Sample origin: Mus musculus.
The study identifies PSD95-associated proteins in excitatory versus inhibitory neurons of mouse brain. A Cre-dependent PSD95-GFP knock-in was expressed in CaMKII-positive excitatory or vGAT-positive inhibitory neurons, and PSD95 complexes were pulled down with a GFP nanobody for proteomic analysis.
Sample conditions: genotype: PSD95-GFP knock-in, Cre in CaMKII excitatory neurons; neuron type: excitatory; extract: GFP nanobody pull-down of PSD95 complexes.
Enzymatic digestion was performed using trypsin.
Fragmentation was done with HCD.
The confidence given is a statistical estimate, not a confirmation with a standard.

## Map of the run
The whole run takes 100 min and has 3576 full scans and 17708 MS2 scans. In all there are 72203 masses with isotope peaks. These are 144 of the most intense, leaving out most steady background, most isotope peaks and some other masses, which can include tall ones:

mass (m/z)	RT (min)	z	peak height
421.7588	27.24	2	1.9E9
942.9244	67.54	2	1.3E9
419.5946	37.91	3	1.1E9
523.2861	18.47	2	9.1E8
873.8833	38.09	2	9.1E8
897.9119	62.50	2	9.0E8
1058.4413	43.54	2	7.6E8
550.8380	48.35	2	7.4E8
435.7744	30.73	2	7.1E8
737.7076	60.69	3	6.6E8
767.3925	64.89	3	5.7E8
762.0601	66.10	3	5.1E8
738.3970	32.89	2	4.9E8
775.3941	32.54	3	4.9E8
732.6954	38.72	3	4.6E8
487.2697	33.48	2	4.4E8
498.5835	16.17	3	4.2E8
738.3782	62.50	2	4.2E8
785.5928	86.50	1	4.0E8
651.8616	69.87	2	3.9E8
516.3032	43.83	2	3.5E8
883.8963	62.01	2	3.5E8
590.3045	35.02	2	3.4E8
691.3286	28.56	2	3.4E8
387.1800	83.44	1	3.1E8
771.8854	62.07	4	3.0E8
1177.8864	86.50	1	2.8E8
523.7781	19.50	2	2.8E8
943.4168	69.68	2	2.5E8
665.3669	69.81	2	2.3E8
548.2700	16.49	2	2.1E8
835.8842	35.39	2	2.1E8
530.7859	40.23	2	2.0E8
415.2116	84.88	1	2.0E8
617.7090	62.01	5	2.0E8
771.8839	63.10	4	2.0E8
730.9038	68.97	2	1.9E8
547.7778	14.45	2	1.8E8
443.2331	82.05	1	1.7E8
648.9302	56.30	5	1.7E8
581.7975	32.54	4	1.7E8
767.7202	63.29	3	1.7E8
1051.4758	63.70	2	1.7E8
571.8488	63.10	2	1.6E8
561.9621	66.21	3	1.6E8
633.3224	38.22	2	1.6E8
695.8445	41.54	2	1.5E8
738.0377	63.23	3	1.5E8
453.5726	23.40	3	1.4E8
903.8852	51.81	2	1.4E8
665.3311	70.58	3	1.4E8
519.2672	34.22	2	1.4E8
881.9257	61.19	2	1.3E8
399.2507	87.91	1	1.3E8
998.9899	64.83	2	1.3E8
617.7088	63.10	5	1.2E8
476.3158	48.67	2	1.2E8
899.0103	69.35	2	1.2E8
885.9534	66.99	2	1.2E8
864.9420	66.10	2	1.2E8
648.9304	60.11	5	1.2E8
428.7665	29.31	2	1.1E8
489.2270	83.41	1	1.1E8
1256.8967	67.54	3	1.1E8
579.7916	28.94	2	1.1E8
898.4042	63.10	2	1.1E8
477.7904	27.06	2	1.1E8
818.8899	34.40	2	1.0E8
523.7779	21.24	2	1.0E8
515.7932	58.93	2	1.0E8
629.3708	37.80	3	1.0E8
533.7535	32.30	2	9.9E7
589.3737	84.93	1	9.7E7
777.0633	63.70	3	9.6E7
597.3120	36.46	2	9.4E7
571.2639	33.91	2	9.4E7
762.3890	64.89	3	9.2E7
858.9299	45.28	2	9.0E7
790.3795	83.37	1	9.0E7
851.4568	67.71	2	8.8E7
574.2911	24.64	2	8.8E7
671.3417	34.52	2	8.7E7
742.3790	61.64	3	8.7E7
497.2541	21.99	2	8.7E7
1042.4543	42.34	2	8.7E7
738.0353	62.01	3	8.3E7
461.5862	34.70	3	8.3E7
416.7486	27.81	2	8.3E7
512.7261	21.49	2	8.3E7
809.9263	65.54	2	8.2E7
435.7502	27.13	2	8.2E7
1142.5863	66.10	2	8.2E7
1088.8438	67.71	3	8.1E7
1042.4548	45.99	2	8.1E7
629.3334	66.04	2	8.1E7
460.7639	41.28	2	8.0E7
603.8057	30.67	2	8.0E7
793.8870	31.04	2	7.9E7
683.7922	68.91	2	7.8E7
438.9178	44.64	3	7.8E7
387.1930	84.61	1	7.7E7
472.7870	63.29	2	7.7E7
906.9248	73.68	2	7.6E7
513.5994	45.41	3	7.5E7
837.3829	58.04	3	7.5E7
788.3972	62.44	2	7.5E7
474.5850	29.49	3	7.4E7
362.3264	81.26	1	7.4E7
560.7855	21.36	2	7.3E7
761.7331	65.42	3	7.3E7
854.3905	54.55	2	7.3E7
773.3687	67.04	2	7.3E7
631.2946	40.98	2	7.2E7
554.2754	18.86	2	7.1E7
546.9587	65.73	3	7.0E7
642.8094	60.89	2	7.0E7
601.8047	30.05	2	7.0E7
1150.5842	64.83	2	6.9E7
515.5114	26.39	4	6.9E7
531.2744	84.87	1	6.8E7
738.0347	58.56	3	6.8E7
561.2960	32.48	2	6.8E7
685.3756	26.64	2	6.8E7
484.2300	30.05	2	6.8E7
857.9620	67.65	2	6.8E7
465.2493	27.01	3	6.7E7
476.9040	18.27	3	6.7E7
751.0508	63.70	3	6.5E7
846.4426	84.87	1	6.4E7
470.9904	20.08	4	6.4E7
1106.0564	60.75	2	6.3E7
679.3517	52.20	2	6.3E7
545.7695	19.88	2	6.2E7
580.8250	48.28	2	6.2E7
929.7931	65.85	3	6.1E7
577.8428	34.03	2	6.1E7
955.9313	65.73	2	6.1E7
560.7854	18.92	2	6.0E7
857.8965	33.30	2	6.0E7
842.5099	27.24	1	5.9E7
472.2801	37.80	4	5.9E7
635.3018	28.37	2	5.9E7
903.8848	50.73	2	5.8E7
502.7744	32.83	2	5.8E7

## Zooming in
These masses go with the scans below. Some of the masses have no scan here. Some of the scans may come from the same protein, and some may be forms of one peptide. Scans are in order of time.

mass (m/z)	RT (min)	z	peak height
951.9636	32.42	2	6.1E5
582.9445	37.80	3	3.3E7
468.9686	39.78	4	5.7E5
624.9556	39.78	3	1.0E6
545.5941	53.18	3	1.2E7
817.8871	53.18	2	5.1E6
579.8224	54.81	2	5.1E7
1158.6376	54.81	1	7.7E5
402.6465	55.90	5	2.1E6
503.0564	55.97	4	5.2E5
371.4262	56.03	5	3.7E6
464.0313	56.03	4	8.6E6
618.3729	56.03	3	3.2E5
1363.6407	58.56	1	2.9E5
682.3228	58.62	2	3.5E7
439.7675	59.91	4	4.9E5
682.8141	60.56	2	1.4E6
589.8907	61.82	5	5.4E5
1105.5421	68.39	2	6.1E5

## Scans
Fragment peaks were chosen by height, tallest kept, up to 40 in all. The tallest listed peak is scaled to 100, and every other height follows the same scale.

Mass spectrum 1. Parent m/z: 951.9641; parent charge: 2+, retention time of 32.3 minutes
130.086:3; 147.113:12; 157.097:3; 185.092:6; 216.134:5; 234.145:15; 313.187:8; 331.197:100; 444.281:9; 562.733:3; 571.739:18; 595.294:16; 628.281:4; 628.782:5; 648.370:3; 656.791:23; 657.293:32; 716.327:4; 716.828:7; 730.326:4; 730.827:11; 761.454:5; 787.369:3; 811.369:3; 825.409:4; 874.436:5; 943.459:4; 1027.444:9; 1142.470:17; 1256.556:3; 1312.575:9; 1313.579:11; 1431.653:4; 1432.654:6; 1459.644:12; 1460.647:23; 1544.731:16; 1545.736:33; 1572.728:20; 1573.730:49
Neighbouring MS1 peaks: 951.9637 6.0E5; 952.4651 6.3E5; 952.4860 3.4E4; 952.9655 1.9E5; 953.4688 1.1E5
Matched peaks:
y1+: 147.113
y2+: 234.145
y3+: 331.197
y4+: 444.281
y6+: 648.370
y7+: 761.454
b5+: 595.294
b7+: 811.369
b9+: 1027.444
b10+: 1142.470
b10++: 571.739
b11++: 628.281
b12+: 1312.575
b12++: 656.791
b13+: 1459.644
b13++: 730.326
b14+: 1572.728
y1-NH3+: 130.086
y2-H2O+: 216.134
y3-H2O+: 313.187
b10-H2O++: 562.733
a13+: 1431.653
a14+: 1544.731
PS-CO internal: 157.097
PS internal: 185.092
b11++ M+1: 628.782
b12++ M+1: 657.293
b12+ M+1: 1313.579
a13+ M+1: 1432.654
Best match: RVHSDSETDDIGFIPSK (0.99)

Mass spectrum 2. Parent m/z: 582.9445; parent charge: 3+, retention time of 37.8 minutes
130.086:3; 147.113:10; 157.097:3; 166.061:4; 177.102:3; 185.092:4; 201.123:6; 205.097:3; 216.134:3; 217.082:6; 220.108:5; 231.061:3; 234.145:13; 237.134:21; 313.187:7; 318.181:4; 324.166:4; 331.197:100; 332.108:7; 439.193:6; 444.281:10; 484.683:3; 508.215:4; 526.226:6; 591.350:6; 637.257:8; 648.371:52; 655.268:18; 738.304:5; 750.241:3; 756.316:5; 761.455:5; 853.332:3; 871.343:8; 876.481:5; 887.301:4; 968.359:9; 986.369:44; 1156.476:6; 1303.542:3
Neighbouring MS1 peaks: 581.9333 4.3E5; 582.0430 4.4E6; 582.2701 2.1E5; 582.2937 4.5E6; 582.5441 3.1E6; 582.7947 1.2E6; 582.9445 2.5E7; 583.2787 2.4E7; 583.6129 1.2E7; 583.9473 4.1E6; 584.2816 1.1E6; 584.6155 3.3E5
Against scan 1, this peptide measures about 156.10 Da lighter. The peaks in common include that scan's y1+, y2+, y3+, y4+, y6+ and y7+. Shifted by that mass: scan 1's b5+ to 439.193 (b4+ here), b7+ to 655.268 (b6+ here), b9+ to 871.343 (b8+ here), b10+ to 986.369 (b9+ here), b12+ to 1156.476 (b11+ here).
Matched peaks:
y1+: 147.113
y2+: 234.145
y3+: 331.197
y4+: 444.281
y5+: 591.350
y6+: 648.371
y7+: 761.455
y8+: 876.481
b2+: 237.134
b3+: 324.166
b4+: 439.193
b5+: 526.226
b6+: 655.268
b7+: 756.316
b8+: 871.343
b9+: 986.369
b11+: 1156.476
b12+: 1303.542
y1-NH3+: 130.086
y2-H2O+: 216.134
y3-H2O+: 313.187
y3-H2O++: 157.097
b5-H2O+: 508.215
b6-H2O+: 637.257
b7-H2O+: 738.304
b8-H2O+: 853.332
b9-H2O+: 968.359
b9-H2O++: 484.683
GF-CO internal: 177.102
PS internal: 185.092
GF internal: 205.097
SE internal: 217.082
DD internal: 231.061
IGF internal: 318.181
DSE internal: 332.108
Best match: VHSDSETDDIGFIPSK (0.99)

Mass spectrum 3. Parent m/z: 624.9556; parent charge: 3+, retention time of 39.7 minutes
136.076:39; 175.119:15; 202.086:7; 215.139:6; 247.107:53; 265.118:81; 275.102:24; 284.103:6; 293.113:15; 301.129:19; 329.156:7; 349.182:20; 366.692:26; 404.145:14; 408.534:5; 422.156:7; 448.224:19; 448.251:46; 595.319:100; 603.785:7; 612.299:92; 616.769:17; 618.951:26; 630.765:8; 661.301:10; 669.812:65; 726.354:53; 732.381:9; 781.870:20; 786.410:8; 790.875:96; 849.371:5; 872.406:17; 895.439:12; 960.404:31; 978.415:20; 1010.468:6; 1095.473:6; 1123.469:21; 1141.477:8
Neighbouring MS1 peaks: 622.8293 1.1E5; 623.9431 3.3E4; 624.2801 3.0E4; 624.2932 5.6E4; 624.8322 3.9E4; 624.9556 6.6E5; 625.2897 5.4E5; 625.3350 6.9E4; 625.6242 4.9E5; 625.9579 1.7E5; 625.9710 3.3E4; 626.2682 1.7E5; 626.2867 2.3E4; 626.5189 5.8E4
Matched peaks:
y1+: 175.119
y3+: 349.182
y4+: 448.251
y5+: 595.319
y6+: 732.381
y6++: 366.692
y7+: 895.439
y7++: 448.224
y8+: 1010.468
y10++: 612.299
y11++: 669.812
y12++: 726.354
y13++: 790.875
y14++: 872.406
b2+: 293.113
b3+: 422.156
b8+: 978.415
b9+: 1141.477
y10-NH3++: 603.785
y11-NH3++: 661.301
y13-H2O++: 781.870
b2-H2O+: 275.102
b3-H2O+: 404.145
b8-H2O+: 960.404
b9-H2O+: 1123.469
b10-H2O++: 630.765
a2+: 265.118
precursor-H2O+++: 618.951
YH internal: 301.129
DGR internal: 329.156
imm. Y: 136.076
Best match: EYEIDGRDYHFVSSR (0.99)

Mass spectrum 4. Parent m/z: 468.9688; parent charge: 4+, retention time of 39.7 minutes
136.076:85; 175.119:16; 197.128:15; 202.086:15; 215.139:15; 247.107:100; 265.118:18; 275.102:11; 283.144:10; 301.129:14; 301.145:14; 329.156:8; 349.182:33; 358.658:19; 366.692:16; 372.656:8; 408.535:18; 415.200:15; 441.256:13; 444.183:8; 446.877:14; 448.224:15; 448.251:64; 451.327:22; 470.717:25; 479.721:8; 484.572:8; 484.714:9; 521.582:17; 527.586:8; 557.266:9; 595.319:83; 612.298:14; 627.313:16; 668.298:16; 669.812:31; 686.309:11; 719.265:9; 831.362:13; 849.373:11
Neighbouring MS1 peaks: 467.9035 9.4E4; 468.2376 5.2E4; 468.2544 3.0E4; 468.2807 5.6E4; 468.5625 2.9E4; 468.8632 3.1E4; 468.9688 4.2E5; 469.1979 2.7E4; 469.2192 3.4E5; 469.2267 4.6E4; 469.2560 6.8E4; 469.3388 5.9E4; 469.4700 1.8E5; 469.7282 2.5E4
The same neutral mass as scan 3, in a different charge state and at about the same time. The peaks in common include that scan's y1+, y3+, y4+, y5+, y6++, y7++, y10++ and y11++.
Matched peaks:
y1+: 175.119
y3+: 349.182
y4+: 448.251
y5+: 595.319
y6++: 366.692
y7++: 448.224
y10++: 612.298
y10+++: 408.535
y11++: 669.812
y11+++: 446.877
y12+++: 484.572
y13+++: 527.586
b2-H2O+: 275.102
a2+: 265.118
YH internal: 301.129
DGR internal: 329.156
DGRD internal: 444.183
imm. Y: 136.076
Best match: EYEIDGRDYHFVSSR (0.99)

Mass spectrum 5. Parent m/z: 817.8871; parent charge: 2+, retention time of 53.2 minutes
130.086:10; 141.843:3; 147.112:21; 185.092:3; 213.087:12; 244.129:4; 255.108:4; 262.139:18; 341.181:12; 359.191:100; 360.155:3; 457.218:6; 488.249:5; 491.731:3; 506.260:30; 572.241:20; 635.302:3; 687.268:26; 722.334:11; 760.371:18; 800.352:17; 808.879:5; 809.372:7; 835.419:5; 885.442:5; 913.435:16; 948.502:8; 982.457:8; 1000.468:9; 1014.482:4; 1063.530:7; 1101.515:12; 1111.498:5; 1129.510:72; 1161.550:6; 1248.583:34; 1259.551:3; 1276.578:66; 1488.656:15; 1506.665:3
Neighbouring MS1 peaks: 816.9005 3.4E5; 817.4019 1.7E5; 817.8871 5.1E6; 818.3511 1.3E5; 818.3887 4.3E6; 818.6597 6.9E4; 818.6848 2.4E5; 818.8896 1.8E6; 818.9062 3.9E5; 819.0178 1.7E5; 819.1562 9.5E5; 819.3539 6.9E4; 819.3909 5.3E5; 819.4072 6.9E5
Matched peaks:
y1+: 147.112
y2+: 262.139
y3+: 359.191
y4+: 506.260
y5+: 635.302
y6+: 722.334
y7+: 835.419
y8+: 948.502
y9+: 1063.530
y13++: 760.371
b4+: 457.218
b5+: 572.241
b6+: 687.268
b7+: 800.352
b8+: 913.435
b9+: 1000.468
b10+: 1129.510
b11+: 1276.578
b13+: 1488.656
y1-NH3+: 130.086
y2-H2O+: 244.129
y3-H2O+: 341.181
y4-H2O+: 488.249
b2-NH3+: 255.108
b9-H2O+: 982.457
b9-H2O++: 491.731
b10-H2O+: 1111.498
b11-NH3+: 1259.551
a8+: 885.442
a10+: 1101.515
a11+: 1248.583
precursor-H2O++: 808.879
precursor-NH3++: 809.372
PD-CO internal: 185.092
PD internal: 213.087
FPD internal: 360.155
Best match: DRANDDLLSEFPDK (0.99)

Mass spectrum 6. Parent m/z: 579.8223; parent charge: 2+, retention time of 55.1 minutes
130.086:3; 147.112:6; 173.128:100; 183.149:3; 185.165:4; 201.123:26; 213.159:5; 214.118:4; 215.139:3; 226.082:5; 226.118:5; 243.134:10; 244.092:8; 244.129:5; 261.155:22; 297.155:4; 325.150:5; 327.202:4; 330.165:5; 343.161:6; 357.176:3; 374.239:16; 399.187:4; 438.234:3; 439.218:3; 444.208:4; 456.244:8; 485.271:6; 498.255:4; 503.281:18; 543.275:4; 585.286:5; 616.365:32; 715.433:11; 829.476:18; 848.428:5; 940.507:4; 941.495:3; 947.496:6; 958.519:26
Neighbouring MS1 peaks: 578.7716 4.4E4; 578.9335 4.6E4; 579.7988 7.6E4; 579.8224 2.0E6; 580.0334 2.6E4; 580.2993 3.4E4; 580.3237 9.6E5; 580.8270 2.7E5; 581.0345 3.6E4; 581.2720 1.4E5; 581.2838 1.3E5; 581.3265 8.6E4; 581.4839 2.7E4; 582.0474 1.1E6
Matched peaks:
y1+: 147.112
y2+: 261.155
y3+: 374.239
y4+: 503.281
y5+: 616.365
y6+: 715.433
y7+: 829.476
y8+: 958.519
b2+: 201.123
b3+: 330.165
b4+: 444.208
b5+: 543.275
y1-NH3+: 130.086
y2-NH3+: 244.129
y4-H2O+: 485.271
y8-H2O+: 940.507
y8-NH3+: 941.495
a2+: 173.128
VL-CO internal: 185.165
VL internal: 213.159
NV internal: 214.118
LE-CO internal: 215.139
EN-H2O internal: 226.082
LE internal: 243.134
EN internal: 244.092
ENV-H2O internal: 325.150
NVL internal: 327.202
ENV internal: 343.161
LEN internal: 357.176
LENV internal: 456.244
Best match: SLENVLEINK (0.99)

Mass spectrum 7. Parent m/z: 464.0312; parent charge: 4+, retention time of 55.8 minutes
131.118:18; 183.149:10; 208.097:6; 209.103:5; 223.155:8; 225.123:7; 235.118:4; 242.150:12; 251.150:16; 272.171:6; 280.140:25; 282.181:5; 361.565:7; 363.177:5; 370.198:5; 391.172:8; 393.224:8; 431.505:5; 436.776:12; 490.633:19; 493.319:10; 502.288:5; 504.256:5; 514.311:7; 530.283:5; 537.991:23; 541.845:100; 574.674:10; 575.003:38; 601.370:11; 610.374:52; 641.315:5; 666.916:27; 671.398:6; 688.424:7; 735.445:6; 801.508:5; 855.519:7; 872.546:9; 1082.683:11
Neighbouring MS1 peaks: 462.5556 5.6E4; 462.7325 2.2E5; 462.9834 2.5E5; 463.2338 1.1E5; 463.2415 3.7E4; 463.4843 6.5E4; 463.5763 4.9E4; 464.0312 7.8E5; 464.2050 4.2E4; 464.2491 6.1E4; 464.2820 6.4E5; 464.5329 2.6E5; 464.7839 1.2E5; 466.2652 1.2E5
Matched peaks:
y2+: 272.171
y5+: 688.424
y6+: 801.508
y7+: 872.546
y7++: 436.776
y8++: 493.319
y9+: 1082.683
y9++: 541.845
y9+++: 361.565
y10++: 610.374
y11++: 666.916
y12++: 735.445
y12+++: 490.633
y13+++: 514.311
y14+++: 537.991
b2+: 242.150
y5-NH3+: 671.398
y7-NH3+: 855.519
b2-NH3+: 225.123
b5-NH3+: 504.256
AH internal: 209.103
HL-CO internal: 223.155
HP internal: 235.118
HL internal: 251.150
AAH internal: 280.140
PIA internal: 282.181
AAHL internal: 393.224
Best match: LQAAHLHPIAIFIRPR (0.99)

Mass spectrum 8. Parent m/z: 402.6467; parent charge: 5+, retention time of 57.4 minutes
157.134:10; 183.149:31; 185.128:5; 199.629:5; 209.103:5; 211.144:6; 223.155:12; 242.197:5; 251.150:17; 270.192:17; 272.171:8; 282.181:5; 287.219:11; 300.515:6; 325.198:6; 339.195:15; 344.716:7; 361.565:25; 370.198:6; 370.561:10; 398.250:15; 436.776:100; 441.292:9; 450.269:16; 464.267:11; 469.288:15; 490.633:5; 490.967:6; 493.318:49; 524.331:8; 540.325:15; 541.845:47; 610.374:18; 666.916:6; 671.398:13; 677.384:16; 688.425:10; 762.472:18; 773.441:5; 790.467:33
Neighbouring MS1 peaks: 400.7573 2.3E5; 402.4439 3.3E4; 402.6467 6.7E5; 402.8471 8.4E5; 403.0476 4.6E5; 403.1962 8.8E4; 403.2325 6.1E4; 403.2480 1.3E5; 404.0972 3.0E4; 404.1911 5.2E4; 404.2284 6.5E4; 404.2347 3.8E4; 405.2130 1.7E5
Compared with scan 7, this peptide measures about 156.10 Da heavier. The peaks in common include that scan's y5+, y7++, y8++, y9++, y9+++, y10++, y11++ and y12+++. Shifted by that mass: that scan's b2+ to 398.250 (b3+ here).
Matched peaks:
y2+: 272.171
y5+: 688.425
y5++: 344.716
y7++: 436.776
y8++: 493.318
y9++: 541.845
y9+++: 361.565
y10++: 610.374
y11++: 666.916
y12+++: 490.633
b2+: 270.192
b3+: 398.250
b3++: 199.629
b4+: 469.288
b5+: 540.325
b6+: 677.384
b6++: 339.195
b7+: 790.467
b8++: 464.267
y4-NH3+: 524.331
y5-NH3+: 671.398
b7-NH3+: 773.441
a2+: 242.197
a4+: 441.292
a7+: 762.472
IA-CO internal: 157.134
PI-CO internal: 183.149
IA internal: 185.128
AH internal: 209.103
PI internal: 211.144
HL-CO internal: 223.155
HL internal: 251.150
PIA internal: 282.181
y12+++ M+1: 490.967
Best match: RLQAAHLHPIAIFIRPR (0.99)

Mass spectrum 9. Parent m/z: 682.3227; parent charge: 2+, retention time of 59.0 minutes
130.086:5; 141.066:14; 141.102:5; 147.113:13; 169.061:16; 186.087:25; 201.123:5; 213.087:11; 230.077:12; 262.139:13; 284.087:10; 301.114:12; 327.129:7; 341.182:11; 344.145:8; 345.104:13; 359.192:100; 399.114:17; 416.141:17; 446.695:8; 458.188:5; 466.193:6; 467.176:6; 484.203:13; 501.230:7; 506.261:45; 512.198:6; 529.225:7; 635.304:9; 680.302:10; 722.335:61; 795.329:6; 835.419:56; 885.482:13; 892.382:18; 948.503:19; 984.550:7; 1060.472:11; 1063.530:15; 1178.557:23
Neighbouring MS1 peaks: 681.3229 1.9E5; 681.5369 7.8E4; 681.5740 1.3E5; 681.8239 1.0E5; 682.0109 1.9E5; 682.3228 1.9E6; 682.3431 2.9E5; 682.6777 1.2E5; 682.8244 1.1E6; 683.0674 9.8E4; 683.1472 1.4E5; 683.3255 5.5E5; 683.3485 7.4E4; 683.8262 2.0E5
Relative to scan 5, this peptide measures about 271.13 Da lighter. Shared peaks include scan 5's y2+, y3+, y4+, y5+, y6+, y7+, y8+ and y9+. Shifted by that mass: scan 5's b4+ to 186.087 (b2+ here), b5+ to 301.114 (b3+ here), b6+ to 416.141 (b4+ here), b7+ to 529.225 (b5+ here).
Matched peaks:
y1+: 147.113
y2+: 262.139
y3+: 359.192
y4+: 506.261
y5+: 635.304
y6+: 722.335
y7+: 835.419
y8+: 948.503
y9+: 1063.530
y10+: 1178.557
b2+: 186.087
b3+: 301.114
b4+: 416.141
b5+: 529.225
y1-NH3+: 130.086
y3-H2O+: 341.182
b2-NH3+: 169.061
b3-NH3+: 284.087
b4-NH3+: 399.114
b5-NH3+: 512.198
a5+: 501.230
LS internal: 201.123
PD internal: 213.087
ND internal: 230.077
DDL internal: 344.145
NDD internal: 345.104
NDDL internal: 458.188
Best match: ANDDLLSEFPDK (0.99)

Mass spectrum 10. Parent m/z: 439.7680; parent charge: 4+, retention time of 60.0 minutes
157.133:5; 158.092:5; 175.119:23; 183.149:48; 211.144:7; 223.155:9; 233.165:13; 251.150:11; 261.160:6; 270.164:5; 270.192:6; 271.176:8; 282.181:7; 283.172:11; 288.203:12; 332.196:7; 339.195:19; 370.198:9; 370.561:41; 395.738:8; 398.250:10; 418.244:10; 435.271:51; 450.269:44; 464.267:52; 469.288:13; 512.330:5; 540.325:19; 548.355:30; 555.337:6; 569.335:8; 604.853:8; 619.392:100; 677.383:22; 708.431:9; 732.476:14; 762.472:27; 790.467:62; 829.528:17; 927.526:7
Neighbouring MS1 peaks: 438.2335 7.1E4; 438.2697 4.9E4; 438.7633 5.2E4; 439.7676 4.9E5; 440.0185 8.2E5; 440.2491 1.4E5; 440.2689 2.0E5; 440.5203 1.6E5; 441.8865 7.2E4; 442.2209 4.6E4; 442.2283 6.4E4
Compared with scan 8, the neutral mass is about 253.15 Da lighter. The peaks in common include scan 8's b2+, b3+, b4+, b5+, b6+, b6++, b7+ and b8++. Moved by the same mass: that scan's y5+ to 435.271 (y3+ here).
Matched peaks:
y1+: 175.119
y2+: 288.203
y3+: 435.271
y4+: 548.355
y5+: 619.392
y6+: 732.476
y7+: 829.528
b2+: 270.192
b3+: 398.250
b4+: 469.288
b5+: 540.325
b6+: 677.383
b6++: 339.195
b7+: 790.467
b7++: 395.738
b8+: 927.526
b8++: 464.267
b10++: 569.335
b11++: 604.853
y1-NH3+: 158.092
y2-NH3+: 271.176
y3-NH3+: 418.244
a5+: 512.330
a7+: 762.472
PI-CO internal: 183.149
PI internal: 211.144
HL-CO internal: 223.155
IF-CO internal: 233.165
HL internal: 251.150
IF internal: 261.160
PIA internal: 282.181
AIF internal: 332.196
Best match: RLQAAHLHPIAIFIR (0.99)

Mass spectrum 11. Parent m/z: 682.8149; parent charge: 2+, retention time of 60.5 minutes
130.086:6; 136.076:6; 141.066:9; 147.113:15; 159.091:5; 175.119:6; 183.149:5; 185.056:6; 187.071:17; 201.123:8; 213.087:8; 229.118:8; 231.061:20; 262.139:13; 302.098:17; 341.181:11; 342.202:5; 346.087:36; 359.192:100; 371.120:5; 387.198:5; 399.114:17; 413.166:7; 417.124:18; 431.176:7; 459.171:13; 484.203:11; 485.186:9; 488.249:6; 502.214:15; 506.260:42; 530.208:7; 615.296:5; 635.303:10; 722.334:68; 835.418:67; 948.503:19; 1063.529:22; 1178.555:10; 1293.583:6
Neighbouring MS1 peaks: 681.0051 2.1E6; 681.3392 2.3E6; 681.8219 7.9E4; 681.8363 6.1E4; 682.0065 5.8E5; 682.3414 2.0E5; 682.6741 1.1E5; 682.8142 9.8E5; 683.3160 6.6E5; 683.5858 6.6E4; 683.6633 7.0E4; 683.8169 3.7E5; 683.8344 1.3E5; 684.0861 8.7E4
Compared with scan 9, this peptide measures about 0.98 Da heavier. Shared peaks include scan 9's y3+, y4+, y5+, y6+, y7+, y8+, y9+ and y10+. Shifted by that mass: that scan's b2+ to 187.071, b3+ to 302.098, b4+ to 417.124, b5+ to 530.208.
Matched peaks:
y1+: 147.113
y2+: 262.139
y3+: 359.192
y4+: 506.260
y5+: 635.303
y6+: 722.334
y7+: 835.418
y8+: 948.503
y9+: 1063.529
y10+: 1178.555
y11+: 1293.583
b2+: 187.071
b3+: 302.098
b4+: 417.124
b5+: 530.208
y1-NH3+: 130.086
y3-H2O+: 341.181
y4-H2O+: 488.249
b4-H2O+: 399.114
a5+: 502.214
LS internal: 201.123
PD internal: 213.087
DL internal: 229.118
N(+0.98)D internal: 231.061
DLL internal: 342.202
N(+0.98)DD internal: 346.087
N(+0.98)DDL internal: 459.171
Best match: AN(+0.98)DDLLSEFPDK (0.99)

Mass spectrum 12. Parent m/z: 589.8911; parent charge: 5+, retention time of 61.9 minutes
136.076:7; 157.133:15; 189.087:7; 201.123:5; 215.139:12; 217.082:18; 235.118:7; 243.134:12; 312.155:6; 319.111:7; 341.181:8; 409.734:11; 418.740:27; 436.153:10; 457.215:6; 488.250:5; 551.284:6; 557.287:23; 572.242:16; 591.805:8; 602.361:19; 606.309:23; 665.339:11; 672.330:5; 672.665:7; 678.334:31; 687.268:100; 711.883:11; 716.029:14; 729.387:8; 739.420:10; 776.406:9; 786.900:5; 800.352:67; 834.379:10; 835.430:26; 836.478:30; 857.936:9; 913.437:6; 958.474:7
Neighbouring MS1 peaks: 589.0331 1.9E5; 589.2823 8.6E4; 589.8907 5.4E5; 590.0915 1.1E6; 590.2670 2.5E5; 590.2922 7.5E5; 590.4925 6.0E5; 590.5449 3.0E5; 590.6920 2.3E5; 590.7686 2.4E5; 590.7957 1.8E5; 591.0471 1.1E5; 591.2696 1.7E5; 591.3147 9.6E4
Against scan 5, this peptide measures about 1310.66 Da heavier. Recurring here: that scan's b4+, b5+, b6+, b7+ and b8+.
Matched peaks:
y5+: 602.361
y6+: 739.420
y7+: 836.478
y7++: 418.740
y11++: 591.805
y12++: 665.339
y13++: 729.387
y14++: 786.900
y15++: 835.430
y15+++: 557.287
y16+++: 606.309
y18+++: 678.334
y19+++: 716.029
b4+: 457.215
b5+: 572.242
b6+: 687.268
b7+: 800.352
b8+: 913.437
y7-H2O++: 409.734
SE-CO internal: 189.087
LS internal: 201.123
SE internal: 217.082
PH internal: 235.118
PDK internal: 341.181
FPDK internal: 488.250
Best match: DRANDDLLSEFPDKFGSCVPHTTRPK (0.99)

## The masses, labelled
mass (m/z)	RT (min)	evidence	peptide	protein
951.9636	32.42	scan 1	RVHSDSETDDIGFIPSK	Dlg4
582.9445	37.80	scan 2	VHSDSETDDIGFIPSK	Dlg4
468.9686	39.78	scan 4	EYEIDGRDYHFVSSR	Dlg4
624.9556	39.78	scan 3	EYEIDGRDYHFVSSR	Dlg4
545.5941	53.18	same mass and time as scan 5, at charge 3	DRANDDLLSEFPDK	Dlg4
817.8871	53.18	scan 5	DRANDDLLSEFPDK	Dlg4
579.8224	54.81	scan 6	SLENVLEINK	Dlg4
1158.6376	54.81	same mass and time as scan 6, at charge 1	SLENVLEINK	Dlg4
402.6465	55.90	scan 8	RLQAAHLHPIAIFIRPR	Dlg4
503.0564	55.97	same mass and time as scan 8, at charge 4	RLQAAHLHPIAIFIRPR	Dlg4
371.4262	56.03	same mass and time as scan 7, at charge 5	LQAAHLHPIAIFIRPR	Dlg4
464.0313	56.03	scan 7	LQAAHLHPIAIFIRPR	Dlg4
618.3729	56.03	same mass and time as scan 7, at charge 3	LQAAHLHPIAIFIRPR	Dlg4
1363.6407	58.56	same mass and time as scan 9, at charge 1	ANDDLLSEFPDK	Dlg4
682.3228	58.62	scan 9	ANDDLLSEFPDK	Dlg4
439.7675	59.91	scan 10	RLQAAHLHPIAIFIR	Dlg4
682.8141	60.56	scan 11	AN(+0.98)DDLLSEFPDK	Dlg4
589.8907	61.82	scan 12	DRANDDLLSEFPDKFGSCVPHTTRPK	Dlg4
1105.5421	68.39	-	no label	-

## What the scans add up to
- Scans 1, 2, 3, 4, 5, 6, 7, 8, 9, 10, 11 and 12: 10 peptides of Disks large homolog 4 (Dlg4, Q62108). These scans cover residues 475-491, 545-570, 572-586 and 637-663 of its 724 residues.